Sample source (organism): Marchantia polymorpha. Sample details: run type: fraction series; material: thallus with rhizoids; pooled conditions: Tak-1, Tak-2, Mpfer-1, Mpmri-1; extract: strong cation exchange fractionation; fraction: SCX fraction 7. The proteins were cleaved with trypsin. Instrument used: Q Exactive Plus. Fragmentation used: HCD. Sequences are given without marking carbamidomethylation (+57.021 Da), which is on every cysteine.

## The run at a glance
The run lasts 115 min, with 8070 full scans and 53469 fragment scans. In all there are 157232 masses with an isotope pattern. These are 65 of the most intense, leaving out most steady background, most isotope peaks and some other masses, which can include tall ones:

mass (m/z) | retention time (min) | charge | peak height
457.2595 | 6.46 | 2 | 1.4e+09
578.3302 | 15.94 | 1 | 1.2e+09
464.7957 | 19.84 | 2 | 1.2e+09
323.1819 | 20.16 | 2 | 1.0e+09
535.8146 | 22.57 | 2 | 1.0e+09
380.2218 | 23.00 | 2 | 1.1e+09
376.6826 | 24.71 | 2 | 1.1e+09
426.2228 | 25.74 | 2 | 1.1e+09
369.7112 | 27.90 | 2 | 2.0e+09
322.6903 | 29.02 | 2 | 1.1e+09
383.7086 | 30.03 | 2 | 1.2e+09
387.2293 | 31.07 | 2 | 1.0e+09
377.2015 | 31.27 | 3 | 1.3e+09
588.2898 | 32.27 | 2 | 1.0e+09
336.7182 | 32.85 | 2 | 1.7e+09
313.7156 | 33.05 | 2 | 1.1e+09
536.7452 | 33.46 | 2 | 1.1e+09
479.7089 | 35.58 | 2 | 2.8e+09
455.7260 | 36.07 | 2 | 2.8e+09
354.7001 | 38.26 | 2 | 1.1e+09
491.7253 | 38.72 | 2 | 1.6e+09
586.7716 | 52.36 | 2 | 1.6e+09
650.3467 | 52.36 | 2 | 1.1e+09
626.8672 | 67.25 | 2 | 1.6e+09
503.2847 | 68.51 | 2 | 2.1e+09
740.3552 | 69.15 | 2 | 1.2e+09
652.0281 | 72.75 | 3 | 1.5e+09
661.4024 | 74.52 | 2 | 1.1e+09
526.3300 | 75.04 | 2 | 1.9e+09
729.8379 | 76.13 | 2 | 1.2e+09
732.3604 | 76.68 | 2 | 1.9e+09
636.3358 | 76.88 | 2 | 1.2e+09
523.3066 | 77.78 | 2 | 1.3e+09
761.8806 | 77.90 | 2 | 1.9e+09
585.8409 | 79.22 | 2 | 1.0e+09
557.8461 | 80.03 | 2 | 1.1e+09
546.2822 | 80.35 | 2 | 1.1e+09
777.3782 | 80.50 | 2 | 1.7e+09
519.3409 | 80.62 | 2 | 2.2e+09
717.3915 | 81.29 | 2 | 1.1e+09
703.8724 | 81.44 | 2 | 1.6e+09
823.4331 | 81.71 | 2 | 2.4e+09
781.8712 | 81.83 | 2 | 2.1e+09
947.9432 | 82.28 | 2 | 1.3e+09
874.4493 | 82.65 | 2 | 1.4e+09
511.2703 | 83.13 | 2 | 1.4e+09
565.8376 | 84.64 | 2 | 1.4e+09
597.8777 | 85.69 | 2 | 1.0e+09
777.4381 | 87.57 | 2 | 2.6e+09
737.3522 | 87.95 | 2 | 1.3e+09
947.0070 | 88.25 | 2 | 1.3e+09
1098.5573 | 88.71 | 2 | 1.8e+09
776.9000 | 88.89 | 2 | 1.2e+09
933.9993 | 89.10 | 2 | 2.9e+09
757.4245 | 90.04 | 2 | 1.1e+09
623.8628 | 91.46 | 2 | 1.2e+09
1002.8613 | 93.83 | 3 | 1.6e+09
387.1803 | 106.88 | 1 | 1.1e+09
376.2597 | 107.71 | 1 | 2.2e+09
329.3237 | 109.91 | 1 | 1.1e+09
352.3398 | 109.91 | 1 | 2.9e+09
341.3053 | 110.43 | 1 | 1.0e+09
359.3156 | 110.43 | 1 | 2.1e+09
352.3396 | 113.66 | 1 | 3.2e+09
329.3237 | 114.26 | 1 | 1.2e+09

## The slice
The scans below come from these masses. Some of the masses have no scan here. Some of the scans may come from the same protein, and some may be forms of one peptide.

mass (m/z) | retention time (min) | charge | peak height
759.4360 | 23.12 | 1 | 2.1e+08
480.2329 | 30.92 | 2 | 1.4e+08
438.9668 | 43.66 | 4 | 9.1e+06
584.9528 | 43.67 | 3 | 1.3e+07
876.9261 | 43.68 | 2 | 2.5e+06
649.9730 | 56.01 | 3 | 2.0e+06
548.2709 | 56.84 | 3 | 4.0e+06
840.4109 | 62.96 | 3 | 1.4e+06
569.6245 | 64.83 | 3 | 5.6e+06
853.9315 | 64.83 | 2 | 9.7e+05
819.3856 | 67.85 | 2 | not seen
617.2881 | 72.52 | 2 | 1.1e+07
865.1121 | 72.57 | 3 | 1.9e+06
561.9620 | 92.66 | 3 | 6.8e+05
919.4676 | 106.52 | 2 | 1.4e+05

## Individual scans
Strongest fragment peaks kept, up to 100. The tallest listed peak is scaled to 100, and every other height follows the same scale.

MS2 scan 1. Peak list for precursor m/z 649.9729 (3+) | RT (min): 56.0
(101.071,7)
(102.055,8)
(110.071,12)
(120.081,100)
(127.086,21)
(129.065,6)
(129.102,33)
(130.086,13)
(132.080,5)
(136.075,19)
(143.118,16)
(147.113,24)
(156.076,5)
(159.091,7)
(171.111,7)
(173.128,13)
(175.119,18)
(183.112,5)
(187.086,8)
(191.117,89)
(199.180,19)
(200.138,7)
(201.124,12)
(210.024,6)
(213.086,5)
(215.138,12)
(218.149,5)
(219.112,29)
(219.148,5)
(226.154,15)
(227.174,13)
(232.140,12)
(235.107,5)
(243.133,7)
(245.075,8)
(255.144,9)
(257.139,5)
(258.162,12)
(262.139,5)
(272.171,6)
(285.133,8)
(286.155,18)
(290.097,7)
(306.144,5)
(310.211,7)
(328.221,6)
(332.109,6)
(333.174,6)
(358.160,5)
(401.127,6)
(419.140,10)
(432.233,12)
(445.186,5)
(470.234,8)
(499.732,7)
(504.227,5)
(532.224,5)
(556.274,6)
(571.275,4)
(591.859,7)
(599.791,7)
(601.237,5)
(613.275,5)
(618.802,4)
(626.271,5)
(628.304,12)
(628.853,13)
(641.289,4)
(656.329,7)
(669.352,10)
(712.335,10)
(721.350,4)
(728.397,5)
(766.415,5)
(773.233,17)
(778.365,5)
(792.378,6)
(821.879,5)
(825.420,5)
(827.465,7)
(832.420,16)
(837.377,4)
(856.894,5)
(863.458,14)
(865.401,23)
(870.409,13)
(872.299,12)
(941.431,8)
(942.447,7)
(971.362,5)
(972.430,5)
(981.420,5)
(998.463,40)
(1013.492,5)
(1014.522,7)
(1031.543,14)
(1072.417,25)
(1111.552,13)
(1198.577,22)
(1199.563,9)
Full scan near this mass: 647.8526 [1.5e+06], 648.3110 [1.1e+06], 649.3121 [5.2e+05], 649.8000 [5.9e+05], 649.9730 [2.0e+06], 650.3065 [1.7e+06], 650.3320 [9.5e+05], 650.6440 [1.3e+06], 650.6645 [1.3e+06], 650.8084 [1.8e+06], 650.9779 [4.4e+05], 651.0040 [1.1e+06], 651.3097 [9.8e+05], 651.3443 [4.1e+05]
Leading candidate: AFSSDELSLGANQGTHADK, probability 0.99
Protein: Pachytene checkpoint protein 2 homolog (AXG93_3719s1200, A0A176VP42)
Assignments:
m/z 147.113: y1
m/z 262.139: y2
m/z 333.174: y3
m/z 470.234: y4
m/z 571.275: y5
m/z 628.304: y6
m/z 870.409: y8
m/z 941.431: y9
m/z 998.463: y10
m/z 499.732: y10²⁺
m/z 1111.552: y11
m/z 556.274: y11²⁺
m/z 1198.577: y12
m/z 599.791: y12²⁺
m/z 656.329: y13²⁺
m/z 778.365: y15²⁺
m/z 821.879: y16²⁺
m/z 865.401: y17²⁺
m/z 219.112: b2
m/z 306.144: b3
m/z 837.377: b8
m/z 129.102: y1-H2O
m/z 130.086: y1-NH3
m/z 981.420: y10-NH3
m/z 712.335: y14-NH3²⁺
m/z 856.894: y17-NH3²⁺
m/z 191.117: a2
m/z 129.065: internal GA
m/z 143.118: internal LG-CO
m/z 171.111: internal LG
m/z 173.128: internal LS-CO
m/z 183.112: internal LS-H2O
m/z 201.124: internal LS
m/z 215.138: internal EL-CO
m/z 235.107: internal FS
m/z 243.133: internal EL
m/z 245.075: internal DE
m/z 290.097: internal SSD
m/z 332.109: internal SDE
m/z 358.160: internal DEL
m/z 419.140: internal SSDE
m/z 101.071: Q immonium
m/z 102.055: E immonium
m/z 110.071: H immonium
m/z 120.081: F immonium

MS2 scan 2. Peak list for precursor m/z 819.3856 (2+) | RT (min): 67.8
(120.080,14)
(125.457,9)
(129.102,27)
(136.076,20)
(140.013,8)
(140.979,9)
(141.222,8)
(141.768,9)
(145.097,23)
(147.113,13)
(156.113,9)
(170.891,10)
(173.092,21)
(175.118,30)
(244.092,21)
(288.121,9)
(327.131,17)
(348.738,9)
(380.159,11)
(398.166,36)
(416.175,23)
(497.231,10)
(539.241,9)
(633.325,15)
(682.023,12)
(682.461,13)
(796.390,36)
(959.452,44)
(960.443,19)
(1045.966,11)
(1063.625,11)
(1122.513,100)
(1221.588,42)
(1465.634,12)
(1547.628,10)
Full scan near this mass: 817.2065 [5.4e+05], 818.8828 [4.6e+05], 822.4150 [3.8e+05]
Leading candidate: TADGAVYYYNSVTGR selected as M+1, probability 0.99
Protein: WW domain-containing protein (AXG93_4874s1410, A0A176WHZ5)
Assignments:
m/z 175.118: y1
m/z 633.325: y6
m/z 796.390: y7
m/z 959.452: y8
m/z 1122.513: y9
m/z 1221.588: y10
m/z 173.092: b2
m/z 288.121: b3
m/z 416.175: b5
m/z 327.131: b4-H2O
m/z 398.166: b5-H2O
m/z 497.231: b6-H2O
m/z 145.097: a2
m/z 244.092: internal ADG
m/z 136.076: Y immonium

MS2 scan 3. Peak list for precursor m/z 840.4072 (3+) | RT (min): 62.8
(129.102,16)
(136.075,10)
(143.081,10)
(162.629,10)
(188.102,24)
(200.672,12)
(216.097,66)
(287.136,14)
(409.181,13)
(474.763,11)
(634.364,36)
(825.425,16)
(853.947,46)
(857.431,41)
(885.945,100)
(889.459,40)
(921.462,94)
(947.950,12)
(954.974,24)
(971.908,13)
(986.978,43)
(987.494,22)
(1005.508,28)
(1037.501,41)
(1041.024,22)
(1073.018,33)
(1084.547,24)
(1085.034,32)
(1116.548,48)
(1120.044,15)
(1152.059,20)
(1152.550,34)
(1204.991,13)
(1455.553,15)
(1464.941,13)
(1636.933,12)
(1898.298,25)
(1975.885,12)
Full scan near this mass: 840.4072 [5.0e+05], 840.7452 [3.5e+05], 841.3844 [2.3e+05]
Leading candidate: not identified

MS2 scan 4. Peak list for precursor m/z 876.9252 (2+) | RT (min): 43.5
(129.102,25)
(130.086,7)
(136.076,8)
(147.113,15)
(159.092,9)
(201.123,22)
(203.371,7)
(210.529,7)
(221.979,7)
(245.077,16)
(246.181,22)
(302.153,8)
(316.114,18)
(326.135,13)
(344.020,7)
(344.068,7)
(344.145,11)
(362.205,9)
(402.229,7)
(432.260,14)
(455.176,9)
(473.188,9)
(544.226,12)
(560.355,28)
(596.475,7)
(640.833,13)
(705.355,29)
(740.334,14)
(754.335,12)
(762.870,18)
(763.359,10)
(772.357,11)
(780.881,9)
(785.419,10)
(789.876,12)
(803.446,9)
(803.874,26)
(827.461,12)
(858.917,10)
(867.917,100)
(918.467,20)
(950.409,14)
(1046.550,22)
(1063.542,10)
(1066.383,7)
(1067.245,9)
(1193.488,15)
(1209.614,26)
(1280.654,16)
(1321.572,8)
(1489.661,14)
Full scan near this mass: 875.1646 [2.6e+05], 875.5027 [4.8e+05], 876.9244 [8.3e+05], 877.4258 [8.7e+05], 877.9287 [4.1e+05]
Leading candidate: EVDEAYKDQDKWVK, probability 0.99
Protein: Alpha-1,4 glucan phosphorylase (AXG93_1335s1250, A0A176W7D3)
Assignments:
m/z 147.113: y1
m/z 246.181: y2
m/z 432.260: y3
m/z 560.355: y4
m/z 803.446: y6
m/z 918.467: y7
m/z 1046.550: y8
m/z 1209.614: y9
m/z 1280.654: y10
m/z 640.833: y10²⁺
m/z 705.355: y11²⁺
m/z 762.870: y12²⁺
m/z 344.145: b3
m/z 473.188: b4
m/z 544.226: b5
m/z 950.409: b8
m/z 1193.488: b10
m/z 1321.572: b11
m/z 754.335: b12²⁺
m/z 803.874: b13²⁺
m/z 129.102: y1-H2O
m/z 130.086: y1-NH3
m/z 785.419: y6-H2O
m/z 326.135: b3-H2O
m/z 455.176: b4-H2O
m/z 1489.661: b12-H2O
m/z 201.123: a2
m/z 867.917: precursor-H2O²⁺
m/z 245.077: internal DE
m/z 316.114: internal DEA
m/z 136.076: Y immonium
m/z 159.092: W immonium

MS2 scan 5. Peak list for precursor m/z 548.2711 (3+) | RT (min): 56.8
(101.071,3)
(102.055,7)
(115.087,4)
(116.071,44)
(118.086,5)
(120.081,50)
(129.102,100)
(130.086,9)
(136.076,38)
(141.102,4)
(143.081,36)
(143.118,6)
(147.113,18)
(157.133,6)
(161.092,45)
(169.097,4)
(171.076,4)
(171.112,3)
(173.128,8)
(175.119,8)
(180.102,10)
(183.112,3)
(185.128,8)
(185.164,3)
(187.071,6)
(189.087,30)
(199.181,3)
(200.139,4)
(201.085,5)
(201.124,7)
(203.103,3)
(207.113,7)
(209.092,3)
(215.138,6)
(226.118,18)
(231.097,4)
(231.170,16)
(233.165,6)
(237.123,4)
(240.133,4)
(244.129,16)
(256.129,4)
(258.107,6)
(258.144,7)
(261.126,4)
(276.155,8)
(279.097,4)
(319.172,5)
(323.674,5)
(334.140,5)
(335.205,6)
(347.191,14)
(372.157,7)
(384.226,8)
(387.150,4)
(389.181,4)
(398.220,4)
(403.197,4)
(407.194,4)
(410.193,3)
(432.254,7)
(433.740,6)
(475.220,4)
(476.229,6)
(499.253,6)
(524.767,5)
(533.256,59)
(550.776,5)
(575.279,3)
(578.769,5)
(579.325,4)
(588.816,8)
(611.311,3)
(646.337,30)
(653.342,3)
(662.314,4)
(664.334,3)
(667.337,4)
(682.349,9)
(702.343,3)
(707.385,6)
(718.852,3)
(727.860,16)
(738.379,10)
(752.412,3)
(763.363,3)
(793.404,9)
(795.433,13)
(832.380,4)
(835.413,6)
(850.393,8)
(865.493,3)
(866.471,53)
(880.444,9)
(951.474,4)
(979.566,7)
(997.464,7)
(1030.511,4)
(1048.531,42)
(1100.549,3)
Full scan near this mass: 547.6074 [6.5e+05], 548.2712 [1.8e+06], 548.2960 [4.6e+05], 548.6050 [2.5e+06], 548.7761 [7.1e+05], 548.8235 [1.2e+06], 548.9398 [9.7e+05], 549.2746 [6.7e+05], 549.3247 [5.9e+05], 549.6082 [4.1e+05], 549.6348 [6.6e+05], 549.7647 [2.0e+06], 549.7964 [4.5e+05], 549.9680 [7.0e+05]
Leading candidate: STYDKPASFIGEAEK, probability 0.99
Protein: WW domain-containing protein (AXG93_4874s1410, A0A176WHZ5)
Assignments:
m/z 147.113: y1
m/z 276.155: y2
m/z 347.191: y3
m/z 476.229: y4
m/z 533.256: y5
m/z 646.337: y6
m/z 323.674: y6²⁺
m/z 793.404: y7
m/z 880.444: y8
m/z 951.474: y9
m/z 1048.531: y10
m/z 524.767: y10²⁺
m/z 588.816: y11²⁺
m/z 727.860: y13²⁺
m/z 189.087: b2
m/z 763.363: b7
m/z 850.393: b8
m/z 997.464: b9
m/z 129.102: y1-H2O
m/z 130.086: y1-NH3
m/z 258.144: y2-H2O
m/z 1030.511: y10-H2O
m/z 718.852: y13-H2O²⁺
m/z 171.076: b2-H2O
m/z 334.140: b3-H2O
m/z 832.380: b8-H2O
m/z 575.279: b11-H2O²⁺
m/z 161.092: a2
m/z 141.102: internal PA-CO
m/z 143.118: internal IG-CO
m/z 169.097: internal PA
m/z 171.112: internal IG
m/z 187.071: internal GE
m/z 201.085: internal EA
m/z 244.129: internal DK
m/z 256.129: internal PAS
m/z 258.107: internal GEA
m/z 279.097: internal YD
m/z 384.226: internal KPAS
m/z 387.150: internal GEAE
m/z 403.197: internal PASF
m/z 407.194: internal YDK
m/z 102.055: E immonium
m/z 120.081: F immonium
m/z 136.076: Y immonium

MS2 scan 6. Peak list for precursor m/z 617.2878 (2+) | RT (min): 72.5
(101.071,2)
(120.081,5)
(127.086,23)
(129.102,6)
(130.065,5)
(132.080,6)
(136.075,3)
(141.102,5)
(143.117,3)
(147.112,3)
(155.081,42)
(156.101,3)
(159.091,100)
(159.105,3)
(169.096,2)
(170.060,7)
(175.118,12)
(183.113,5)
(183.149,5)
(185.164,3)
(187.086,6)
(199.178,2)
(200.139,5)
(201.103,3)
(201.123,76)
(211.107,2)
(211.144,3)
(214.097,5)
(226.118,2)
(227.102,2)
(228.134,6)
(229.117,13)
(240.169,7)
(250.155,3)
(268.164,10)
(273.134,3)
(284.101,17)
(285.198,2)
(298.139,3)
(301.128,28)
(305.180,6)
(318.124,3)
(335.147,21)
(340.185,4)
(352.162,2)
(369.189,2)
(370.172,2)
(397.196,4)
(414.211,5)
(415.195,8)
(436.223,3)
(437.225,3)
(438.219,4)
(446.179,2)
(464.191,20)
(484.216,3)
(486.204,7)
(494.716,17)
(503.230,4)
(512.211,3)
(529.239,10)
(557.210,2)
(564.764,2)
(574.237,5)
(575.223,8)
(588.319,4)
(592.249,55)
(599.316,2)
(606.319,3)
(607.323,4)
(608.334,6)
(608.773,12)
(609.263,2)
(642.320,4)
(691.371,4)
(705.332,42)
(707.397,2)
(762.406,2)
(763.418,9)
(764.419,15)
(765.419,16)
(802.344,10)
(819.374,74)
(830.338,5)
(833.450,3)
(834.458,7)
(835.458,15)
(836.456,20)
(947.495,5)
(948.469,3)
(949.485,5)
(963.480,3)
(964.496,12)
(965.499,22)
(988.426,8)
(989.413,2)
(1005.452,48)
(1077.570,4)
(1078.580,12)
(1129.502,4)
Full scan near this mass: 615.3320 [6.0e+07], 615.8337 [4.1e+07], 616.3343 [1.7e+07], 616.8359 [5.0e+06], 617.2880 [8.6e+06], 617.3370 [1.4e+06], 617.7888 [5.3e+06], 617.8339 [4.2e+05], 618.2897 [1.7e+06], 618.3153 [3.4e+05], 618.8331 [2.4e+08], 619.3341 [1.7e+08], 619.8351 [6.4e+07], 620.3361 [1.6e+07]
Leading candidate: DIWNIQECR, probability 0.99
Protein: Alpha-1,4 glucan phosphorylase (AXG93_1335s1250, A0A176W7D3)
Assignments:
m/z 175.118: y1
m/z 335.147: y2
m/z 464.191: y3
m/z 592.249: y4
m/z 705.332: y5
m/z 819.374: y6
m/z 1005.452: y7
m/z 503.230: y7²⁺
m/z 229.117: b2
m/z 415.195: b3
m/z 529.239: b4
m/z 642.320: b5
m/z 318.124: y2-NH3
m/z 446.179: y3-H2O
m/z 574.237: y4-H2O
m/z 575.223: y4-NH3
m/z 802.344: y6-NH3
m/z 988.426: y7-NH3
m/z 494.716: y7-NH3²⁺
m/z 211.107: b2-H2O
m/z 512.211: b4-NH3
m/z 201.123: a2
m/z 608.773: precursor-NH3²⁺
m/z 200.139: internal NI-CO
m/z 228.134: internal NI
m/z 273.134: internal WN-CO
m/z 301.128: internal WN
m/z 414.211: internal IWN
m/z 101.071: Q immonium
m/z 159.091: W immonium

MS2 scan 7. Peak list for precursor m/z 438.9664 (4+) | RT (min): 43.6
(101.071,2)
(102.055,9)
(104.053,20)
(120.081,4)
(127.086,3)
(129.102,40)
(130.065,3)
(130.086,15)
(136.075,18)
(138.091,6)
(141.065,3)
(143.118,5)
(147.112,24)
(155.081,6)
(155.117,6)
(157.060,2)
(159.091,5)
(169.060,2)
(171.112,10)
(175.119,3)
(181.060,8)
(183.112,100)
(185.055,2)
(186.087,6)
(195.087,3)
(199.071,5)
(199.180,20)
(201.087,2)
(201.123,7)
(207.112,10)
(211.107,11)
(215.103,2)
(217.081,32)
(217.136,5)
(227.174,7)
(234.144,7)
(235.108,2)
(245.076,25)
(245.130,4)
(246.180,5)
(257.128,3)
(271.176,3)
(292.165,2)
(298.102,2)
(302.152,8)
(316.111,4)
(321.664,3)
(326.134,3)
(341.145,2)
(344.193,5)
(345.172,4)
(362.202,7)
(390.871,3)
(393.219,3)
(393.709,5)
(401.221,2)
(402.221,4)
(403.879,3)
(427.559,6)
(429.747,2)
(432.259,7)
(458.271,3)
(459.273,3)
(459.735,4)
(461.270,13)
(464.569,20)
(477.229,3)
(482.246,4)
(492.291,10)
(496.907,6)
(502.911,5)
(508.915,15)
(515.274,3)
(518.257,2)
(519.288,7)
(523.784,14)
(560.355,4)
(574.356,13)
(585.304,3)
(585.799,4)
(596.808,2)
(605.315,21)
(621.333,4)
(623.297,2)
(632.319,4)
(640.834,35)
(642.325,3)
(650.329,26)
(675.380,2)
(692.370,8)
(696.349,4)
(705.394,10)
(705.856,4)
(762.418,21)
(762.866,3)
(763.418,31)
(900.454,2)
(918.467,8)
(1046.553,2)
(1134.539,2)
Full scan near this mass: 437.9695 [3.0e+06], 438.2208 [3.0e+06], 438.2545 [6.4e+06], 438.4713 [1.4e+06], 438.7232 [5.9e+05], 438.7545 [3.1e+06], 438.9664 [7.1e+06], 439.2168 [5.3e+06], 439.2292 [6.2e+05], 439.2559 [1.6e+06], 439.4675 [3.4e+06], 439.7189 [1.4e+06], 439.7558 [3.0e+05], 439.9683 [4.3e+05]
Same neutral mass as scan 4, at another charge and at about the same time. Shared peaks include scan 4's y1, y2, y3, y4, y7, y8, y10²⁺ and y12²⁺.
Leading candidate: EVDEAYKDQDKWVK, probability 0.99
Protein: Alpha-1,4 glucan phosphorylase (AXG93_1335s1250, A0A176W7D3)
Assignments:
m/z 147.112: y1
m/z 246.180: y2
m/z 432.259: y3
m/z 560.355: y4
m/z 675.380: y5
m/z 402.221: y6²⁺
m/z 918.467: y7
m/z 459.735: y7²⁺
m/z 1046.553: y8
m/z 523.784: y8²⁺
m/z 605.315: y9²⁺
m/z 403.879: y9³⁺
m/z 640.834: y10²⁺
m/z 427.559: y10³⁺
m/z 762.866: y12²⁺
m/z 508.915: y12³⁺
m/z 129.102: y1-H2O
m/z 130.086: y1-NH3
m/z 393.219: y6-H2O²⁺
m/z 393.709: y6-NH3²⁺
m/z 900.454: y7-H2O
m/z 515.274: y8-NH3²⁺
m/z 596.808: y9-NH3²⁺
m/z 632.319: y10-NH3²⁺
m/z 696.349: y11-H2O²⁺
m/z 211.107: b2-H2O
m/z 326.134: b3-H2O
m/z 102.055: a1
m/z 201.123: a2
m/z 298.102: internal DEA-H2O
m/z 316.111: internal DEA
m/z 101.071: Q immonium
m/z 136.075: Y immonium
m/z 159.091: W immonium

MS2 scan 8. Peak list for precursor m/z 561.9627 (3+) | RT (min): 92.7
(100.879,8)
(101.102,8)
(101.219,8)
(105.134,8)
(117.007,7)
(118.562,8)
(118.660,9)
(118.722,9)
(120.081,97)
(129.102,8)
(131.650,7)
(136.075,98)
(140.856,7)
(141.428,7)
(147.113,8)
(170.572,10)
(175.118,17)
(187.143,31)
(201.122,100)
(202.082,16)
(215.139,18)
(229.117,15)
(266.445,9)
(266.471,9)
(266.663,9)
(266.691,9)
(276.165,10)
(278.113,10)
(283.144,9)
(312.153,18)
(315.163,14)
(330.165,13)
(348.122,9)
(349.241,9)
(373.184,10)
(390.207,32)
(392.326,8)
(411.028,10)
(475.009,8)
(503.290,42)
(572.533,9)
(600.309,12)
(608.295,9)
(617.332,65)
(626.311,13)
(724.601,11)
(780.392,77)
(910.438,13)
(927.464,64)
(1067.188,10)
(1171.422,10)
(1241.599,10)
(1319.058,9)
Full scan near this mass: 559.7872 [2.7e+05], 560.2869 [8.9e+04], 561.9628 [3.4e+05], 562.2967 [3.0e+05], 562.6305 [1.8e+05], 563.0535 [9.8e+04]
Leading candidate: DLTINSLFYNINTR, probability 0.99
Protein: Poly A polymerase head domain-containing protein (Mp_4g12610, A0AAF6B987)
Assignments:
m/z 175.118: y1
m/z 276.165: y2
m/z 390.207: y3
m/z 503.290: y4
m/z 617.332: y5
m/z 780.392: y6
m/z 927.464: y7
m/z 229.117: b2
m/z 330.165: b3
m/z 373.184: y3-NH3
m/z 600.309: y5-NH3
m/z 910.438: y7-NH3
m/z 312.153: b3-H2O
m/z 626.311: b6-H2O
m/z 201.122: a2
m/z 187.143: internal LT-CO
m/z 202.082: internal NS
m/z 215.139: internal LT
m/z 278.113: internal YN
m/z 315.163: internal INS
m/z 120.081: F immonium
m/z 136.075: Y immonium

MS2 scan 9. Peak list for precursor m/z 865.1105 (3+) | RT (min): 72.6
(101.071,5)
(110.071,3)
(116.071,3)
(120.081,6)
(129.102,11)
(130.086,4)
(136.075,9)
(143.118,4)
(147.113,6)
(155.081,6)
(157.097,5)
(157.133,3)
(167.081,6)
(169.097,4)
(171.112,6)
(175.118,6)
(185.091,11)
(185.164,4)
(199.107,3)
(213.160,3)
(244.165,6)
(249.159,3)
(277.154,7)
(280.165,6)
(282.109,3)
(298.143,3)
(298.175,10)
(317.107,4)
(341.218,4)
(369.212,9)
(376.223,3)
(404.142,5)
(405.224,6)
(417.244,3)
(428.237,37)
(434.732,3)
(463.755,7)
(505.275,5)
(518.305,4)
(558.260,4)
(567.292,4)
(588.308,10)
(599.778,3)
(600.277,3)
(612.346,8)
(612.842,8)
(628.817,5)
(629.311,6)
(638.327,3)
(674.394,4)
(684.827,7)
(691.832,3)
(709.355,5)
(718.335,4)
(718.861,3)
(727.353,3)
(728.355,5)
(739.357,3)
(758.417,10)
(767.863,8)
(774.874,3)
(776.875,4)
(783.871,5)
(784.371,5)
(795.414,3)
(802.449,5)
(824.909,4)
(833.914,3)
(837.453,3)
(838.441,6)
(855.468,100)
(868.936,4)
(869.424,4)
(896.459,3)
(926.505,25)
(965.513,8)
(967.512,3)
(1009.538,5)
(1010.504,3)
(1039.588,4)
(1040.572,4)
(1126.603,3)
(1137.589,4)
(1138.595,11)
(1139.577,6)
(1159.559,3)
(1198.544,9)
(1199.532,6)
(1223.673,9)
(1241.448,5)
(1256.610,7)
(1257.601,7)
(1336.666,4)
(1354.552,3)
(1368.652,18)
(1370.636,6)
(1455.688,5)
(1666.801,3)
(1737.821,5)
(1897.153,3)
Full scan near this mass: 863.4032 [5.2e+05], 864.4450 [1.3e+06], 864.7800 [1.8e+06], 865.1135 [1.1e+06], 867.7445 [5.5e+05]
Leading candidate: VAPHIGVQYSSGGDPSLAPGLGNQAAK selected as M+2, probability 0.99
Protein: WW domain-containing protein (AXG93_4874s1410, A0A176WHZ5)
Assignments:
m/z 147.113: y1
m/z 417.244: y4
m/z 588.308: y6
m/z 758.417: y8
m/z 855.468: y9
m/z 428.237: y9²⁺
m/z 926.505: y10
m/z 463.755: y10²⁺
m/z 1039.588: y11
m/z 1126.603: y12
m/z 1223.673: y13
m/z 612.346: y13²⁺
m/z 171.112: b2
m/z 405.224: b4
m/z 518.305: b5
m/z 674.394: b7
m/z 802.449: b8
m/z 965.513: b9
m/z 1139.577: b11
m/z 1368.652: b14
m/z 684.827: b14²⁺
m/z 776.875: b16²⁺
m/z 868.936: b18²⁺
m/z 129.102: y1-H2O
m/z 130.086: y1-NH3
m/z 838.441: y9-NH3
m/z 767.863: b16-H2O²⁺
m/z 824.909: b17-NH3²⁺
m/z 143.118: a2
m/z 155.081: internal PG
m/z 157.097: internal GV
m/z 167.081: internal PS-H2O
m/z 169.097: internal AP
m/z 185.091: internal PS
m/z 280.165: internal PSL-H2O
m/z 298.175: internal PSL
m/z 317.107: internal SGGD
m/z 369.212: internal PSLA
m/z 101.071: Q immonium
m/z 110.071: H immonium
m/z 136.075: Y immonium
m/z 612.842: y13²⁺ isotope

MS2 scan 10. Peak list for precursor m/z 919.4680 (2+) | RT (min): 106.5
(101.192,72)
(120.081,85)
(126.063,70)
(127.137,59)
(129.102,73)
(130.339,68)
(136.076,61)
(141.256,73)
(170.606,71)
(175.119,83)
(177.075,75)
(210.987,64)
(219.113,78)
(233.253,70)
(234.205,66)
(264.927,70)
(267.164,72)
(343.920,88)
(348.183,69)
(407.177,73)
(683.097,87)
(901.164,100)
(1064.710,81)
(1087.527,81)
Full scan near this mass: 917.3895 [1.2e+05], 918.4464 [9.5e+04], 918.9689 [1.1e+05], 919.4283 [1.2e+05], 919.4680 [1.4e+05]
Leading candidate: no confident match

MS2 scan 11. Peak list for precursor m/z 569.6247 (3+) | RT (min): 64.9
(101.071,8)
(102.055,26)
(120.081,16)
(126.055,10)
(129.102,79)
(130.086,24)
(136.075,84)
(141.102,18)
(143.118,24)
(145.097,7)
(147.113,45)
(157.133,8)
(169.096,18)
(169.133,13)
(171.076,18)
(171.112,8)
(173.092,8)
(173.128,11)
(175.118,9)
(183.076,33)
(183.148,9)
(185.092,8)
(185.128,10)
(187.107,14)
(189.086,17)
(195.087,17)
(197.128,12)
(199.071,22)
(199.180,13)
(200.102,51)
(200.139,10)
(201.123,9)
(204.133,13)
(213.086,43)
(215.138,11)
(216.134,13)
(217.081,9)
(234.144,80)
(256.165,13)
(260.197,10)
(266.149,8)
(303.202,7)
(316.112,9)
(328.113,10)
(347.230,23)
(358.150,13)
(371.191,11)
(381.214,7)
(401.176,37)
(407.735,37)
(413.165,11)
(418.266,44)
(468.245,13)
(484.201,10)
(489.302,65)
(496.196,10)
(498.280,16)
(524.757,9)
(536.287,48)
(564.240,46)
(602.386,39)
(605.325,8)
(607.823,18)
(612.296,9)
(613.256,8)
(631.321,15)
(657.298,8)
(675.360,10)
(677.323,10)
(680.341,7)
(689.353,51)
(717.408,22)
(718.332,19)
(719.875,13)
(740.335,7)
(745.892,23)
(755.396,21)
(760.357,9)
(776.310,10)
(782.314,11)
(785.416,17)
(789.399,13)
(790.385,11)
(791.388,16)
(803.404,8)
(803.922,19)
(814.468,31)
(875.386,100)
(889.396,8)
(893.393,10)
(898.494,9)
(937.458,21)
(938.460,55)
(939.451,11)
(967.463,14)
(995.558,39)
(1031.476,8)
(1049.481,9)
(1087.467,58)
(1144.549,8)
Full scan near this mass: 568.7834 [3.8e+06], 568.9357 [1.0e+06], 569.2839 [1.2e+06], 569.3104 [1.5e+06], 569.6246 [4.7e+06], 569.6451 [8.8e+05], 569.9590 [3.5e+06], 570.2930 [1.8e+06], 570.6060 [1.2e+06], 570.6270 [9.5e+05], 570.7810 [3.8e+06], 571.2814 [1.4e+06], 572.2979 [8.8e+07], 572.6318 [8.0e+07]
Leading candidate: ESIYREDPDLAAISK, probability 0.99
Protein: Poly A polymerase head domain-containing protein (Mp_4g12610, A0AAF6B987)
Assignments:
m/z 147.113: y1
m/z 234.144: y2
m/z 347.230: y3
m/z 418.266: y4
m/z 489.302: y5
m/z 602.386: y6
m/z 717.408: y7
m/z 814.468: y8
m/z 407.735: y8²⁺
m/z 607.823: y11²⁺
m/z 689.353: y12²⁺
m/z 745.892: y13²⁺
m/z 789.399: y14²⁺
m/z 217.081: b2
m/z 893.393: b7
m/z 129.102: y1-H2O
m/z 130.086: y1-NH3
m/z 216.134: y2-H2O
m/z 201.123: y4-NH3²⁺
m/z 680.341: y12-H2O²⁺
m/z 199.071: b2-H2O
m/z 631.321: b5-H2O
m/z 760.357: b6-H2O
m/z 875.386: b7-H2O
m/z 1087.467: b9-H2O
m/z 102.055: a1
m/z 189.086: a2
m/z 157.133: internal LA-CO
m/z 185.092: internal DP-CO
m/z 185.128: internal LA
m/z 213.086: internal DP
m/z 256.165: internal LAA
m/z 328.113: internal DPD
m/z 371.191: internal DLAA
m/z 401.176: internal RED
m/z 468.245: internal PDLAA
m/z 564.240: internal YRED
m/z 136.075: Y immonium

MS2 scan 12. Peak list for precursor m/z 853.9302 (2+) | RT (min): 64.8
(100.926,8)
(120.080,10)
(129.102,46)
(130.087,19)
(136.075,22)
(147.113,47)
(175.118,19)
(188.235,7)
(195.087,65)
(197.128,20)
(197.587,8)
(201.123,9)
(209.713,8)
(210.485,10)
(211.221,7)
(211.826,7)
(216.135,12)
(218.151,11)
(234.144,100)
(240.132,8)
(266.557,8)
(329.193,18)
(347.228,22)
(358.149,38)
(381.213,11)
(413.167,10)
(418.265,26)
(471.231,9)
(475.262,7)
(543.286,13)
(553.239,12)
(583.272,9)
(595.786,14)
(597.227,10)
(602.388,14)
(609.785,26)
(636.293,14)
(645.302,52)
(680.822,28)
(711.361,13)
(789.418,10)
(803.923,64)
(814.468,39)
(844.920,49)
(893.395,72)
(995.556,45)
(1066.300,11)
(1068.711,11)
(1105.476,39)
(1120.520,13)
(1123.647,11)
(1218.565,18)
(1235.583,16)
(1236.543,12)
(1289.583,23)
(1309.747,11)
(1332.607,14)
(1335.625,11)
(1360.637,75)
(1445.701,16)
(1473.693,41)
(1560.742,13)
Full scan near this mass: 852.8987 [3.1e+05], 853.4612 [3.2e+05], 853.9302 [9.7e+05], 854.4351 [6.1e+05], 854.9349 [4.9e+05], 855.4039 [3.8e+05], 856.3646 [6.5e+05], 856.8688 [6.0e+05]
The same neutral mass as scan 11, in a different charge state and at about the same time. The peaks in common include that scan's b7, y1, y2, y3, y4, y6 and y8.
Leading candidate: ESIYREDPDLAAISK, probability 0.99
Protein: Poly A polymerase head domain-containing protein (Mp_4g12610, A0AAF6B987)
Assignments:
m/z 147.113: y1
m/z 234.144: y2
m/z 347.228: y3
m/z 418.265: y4
m/z 602.388: y6
m/z 814.468: y8
m/z 789.418: y14²⁺
m/z 893.395: b7
m/z 1105.476: b9
m/z 553.239: b9²⁺
m/z 1218.565: b10
m/z 609.785: b10²⁺
m/z 1289.583: b11
m/z 645.302: b11²⁺
m/z 1360.637: b12
m/z 680.822: b12²⁺
m/z 1560.742: b14
m/z 129.102: y1-H2O
m/z 130.087: y1-NH3
m/z 216.135: y2-H2O
m/z 636.293: b11-H2O²⁺
m/z 844.920: precursor-H2O²⁺
m/z 201.123: internal SI
m/z 136.075: Y immonium
Probable co-eluting peptide: VPAEDAKPLYLQYAK, 2+, precursor 853.46. Ions: b2 197.128, y2 218.151, y3 381.213, b6 583.272, b7 711.361, y8 995.556, y9 1123.647

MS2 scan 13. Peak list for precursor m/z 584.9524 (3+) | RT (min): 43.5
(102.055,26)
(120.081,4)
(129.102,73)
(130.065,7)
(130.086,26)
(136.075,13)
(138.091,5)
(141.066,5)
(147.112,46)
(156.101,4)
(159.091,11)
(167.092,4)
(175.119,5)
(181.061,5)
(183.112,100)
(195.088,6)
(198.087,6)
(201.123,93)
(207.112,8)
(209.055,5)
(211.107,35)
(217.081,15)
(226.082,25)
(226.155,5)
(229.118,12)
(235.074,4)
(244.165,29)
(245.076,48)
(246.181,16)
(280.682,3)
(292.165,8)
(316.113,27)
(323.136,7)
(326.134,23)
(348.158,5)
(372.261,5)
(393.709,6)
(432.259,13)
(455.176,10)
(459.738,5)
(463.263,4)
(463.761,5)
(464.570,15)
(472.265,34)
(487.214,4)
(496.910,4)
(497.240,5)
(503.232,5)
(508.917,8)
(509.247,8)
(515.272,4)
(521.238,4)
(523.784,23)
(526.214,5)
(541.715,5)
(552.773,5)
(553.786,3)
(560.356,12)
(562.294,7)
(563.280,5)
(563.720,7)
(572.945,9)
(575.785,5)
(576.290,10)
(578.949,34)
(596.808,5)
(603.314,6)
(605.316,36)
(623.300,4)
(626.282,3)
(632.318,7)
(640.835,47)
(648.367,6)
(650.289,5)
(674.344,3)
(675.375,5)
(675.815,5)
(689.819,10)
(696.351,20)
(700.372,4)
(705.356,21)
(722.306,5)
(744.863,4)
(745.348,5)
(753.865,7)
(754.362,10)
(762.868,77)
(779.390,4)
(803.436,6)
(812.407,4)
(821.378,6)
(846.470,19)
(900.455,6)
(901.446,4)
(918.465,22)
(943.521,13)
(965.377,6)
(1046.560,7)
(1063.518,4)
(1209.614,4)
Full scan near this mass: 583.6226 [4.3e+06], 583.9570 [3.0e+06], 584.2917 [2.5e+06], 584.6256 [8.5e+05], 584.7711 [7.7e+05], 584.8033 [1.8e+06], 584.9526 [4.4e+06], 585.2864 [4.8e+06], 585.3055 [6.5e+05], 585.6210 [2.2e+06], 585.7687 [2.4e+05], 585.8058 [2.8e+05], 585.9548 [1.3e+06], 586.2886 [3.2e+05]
The same neutral mass as scan 4, at another charge and at about the same time. Shared peaks include that scan's y4, y6, y7, y8, y9, y10²⁺, y11²⁺ and y12²⁺.
Leading candidate: EVDEAYKDQDKWVK, probability 0.99
Protein: Alpha-1,4 glucan phosphorylase (AXG93_1335s1250, A0A176W7D3)
Assignments:
m/z 147.112: y1
m/z 246.181: y2
m/z 432.259: y3
m/z 560.356: y4
m/z 280.682: y4²⁺
m/z 675.375: y5
m/z 803.436: y6
m/z 918.465: y7
m/z 459.738: y7²⁺
m/z 1046.560: y8
m/z 523.784: y8²⁺
m/z 1209.614: y9
m/z 605.316: y9²⁺
m/z 640.835: y10²⁺
m/z 705.356: y11²⁺
m/z 762.868: y12²⁺
m/z 508.917: y12³⁺
m/z 812.407: y13²⁺
m/z 229.118: b2
m/z 129.102: y1-H2O
m/z 130.086: y1-NH3
m/z 393.709: y6-NH3²⁺
m/z 900.455: y7-H2O
m/z 901.446: y7-NH3
m/z 515.272: y8-NH3²⁺
m/z 596.808: y9-NH3²⁺
m/z 632.318: y10-NH3²⁺
m/z 696.351: y11-H2O²⁺
m/z 753.865: y12-H2O²⁺
m/z 754.362: y12-NH3²⁺
m/z 211.107: b2-H2O
m/z 326.134: b3-H2O
m/z 455.176: b4-H2O
m/z 526.214: b5-H2O
m/z 102.055: a1
m/z 201.123: a2
m/z 578.949: precursor-H2O³⁺
m/z 217.081: internal DE-CO
m/z 245.076: internal DE
m/z 292.165: internal YK
m/z 316.113: internal DEA
m/z 487.214: internal KDQD
m/z 136.075: Y immonium
m/z 159.091: W immonium
m/z 509.247: y12³⁺ isotope

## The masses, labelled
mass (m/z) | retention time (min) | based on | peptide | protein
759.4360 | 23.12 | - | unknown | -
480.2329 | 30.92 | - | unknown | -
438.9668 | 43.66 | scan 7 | EVDEAYKDQDKWVK | Alpha-1,4 glucan phosphorylase (A0A176W7D3)
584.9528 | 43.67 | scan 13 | EVDEAYKDQDKWVK | Alpha-1,4 glucan phosphorylase (A0A176W7D3)
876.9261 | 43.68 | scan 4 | EVDEAYKDQDKWVK | Alpha-1,4 glucan phosphorylase (A0A176W7D3)
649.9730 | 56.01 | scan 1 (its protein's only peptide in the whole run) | AFSSDELSLGANQGTHADK | Pachytene checkpoint protein 2 homolog (A0A176VP42) (rests on one peptide)
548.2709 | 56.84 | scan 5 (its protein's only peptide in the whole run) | STYDKPASFIGEAEK | WW domain-containing protein (A0A176WHZ5) (rests on one peptide)
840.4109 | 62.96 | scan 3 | unknown | -
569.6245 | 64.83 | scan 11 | ESIYREDPDLAAISK | Poly A polymerase head domain-containing protein (A0AAF6B987)
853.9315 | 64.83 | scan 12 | ESIYREDPDLAAISK | Poly A polymerase head domain-containing protein (A0AAF6B987)
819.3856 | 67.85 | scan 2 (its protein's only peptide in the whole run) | TADGAVYYYNSVTGR selected as M+1 | WW domain-containing protein (A0A176WHZ5) (rests on one peptide)
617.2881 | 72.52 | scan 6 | DIWNIQECR | Alpha-1,4 glucan phosphorylase (A0A176W7D3)
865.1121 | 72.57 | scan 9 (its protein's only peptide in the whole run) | VAPHIGVQYSSGGDPSLAPGLGNQAAK selected as M+2 | WW domain-containing protein (A0A176WHZ5) (rests on one peptide)
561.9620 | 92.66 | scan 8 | DLTINSLFYNINTR | Poly A polymerase head domain-containing protein (A0AAF6B987)
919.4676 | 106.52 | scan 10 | unknown | -

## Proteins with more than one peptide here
- Scans 2, 5 and 9: 3 peptides of WW domain-containing protein (AXG93_4874s1410, A0A176WHZ5). These scans cover residues 243-269 and 341-370 of its 957 residues.
- Scans 4, 6, 7 and 13: 2 peptides of Alpha-1,4 glucan phosphorylase (AXG93_1335s1250, A0A176W7D3). These scans cover residues 802-815 and 839-847 of its 849 residues.
- Scans 8, 11 and 12: 2 peptides of Poly A polymerase head domain-containing protein (Mp_4g12610, A0AAF6B987). These scans cover residues 229-242 and 467-481 of its 613 residues.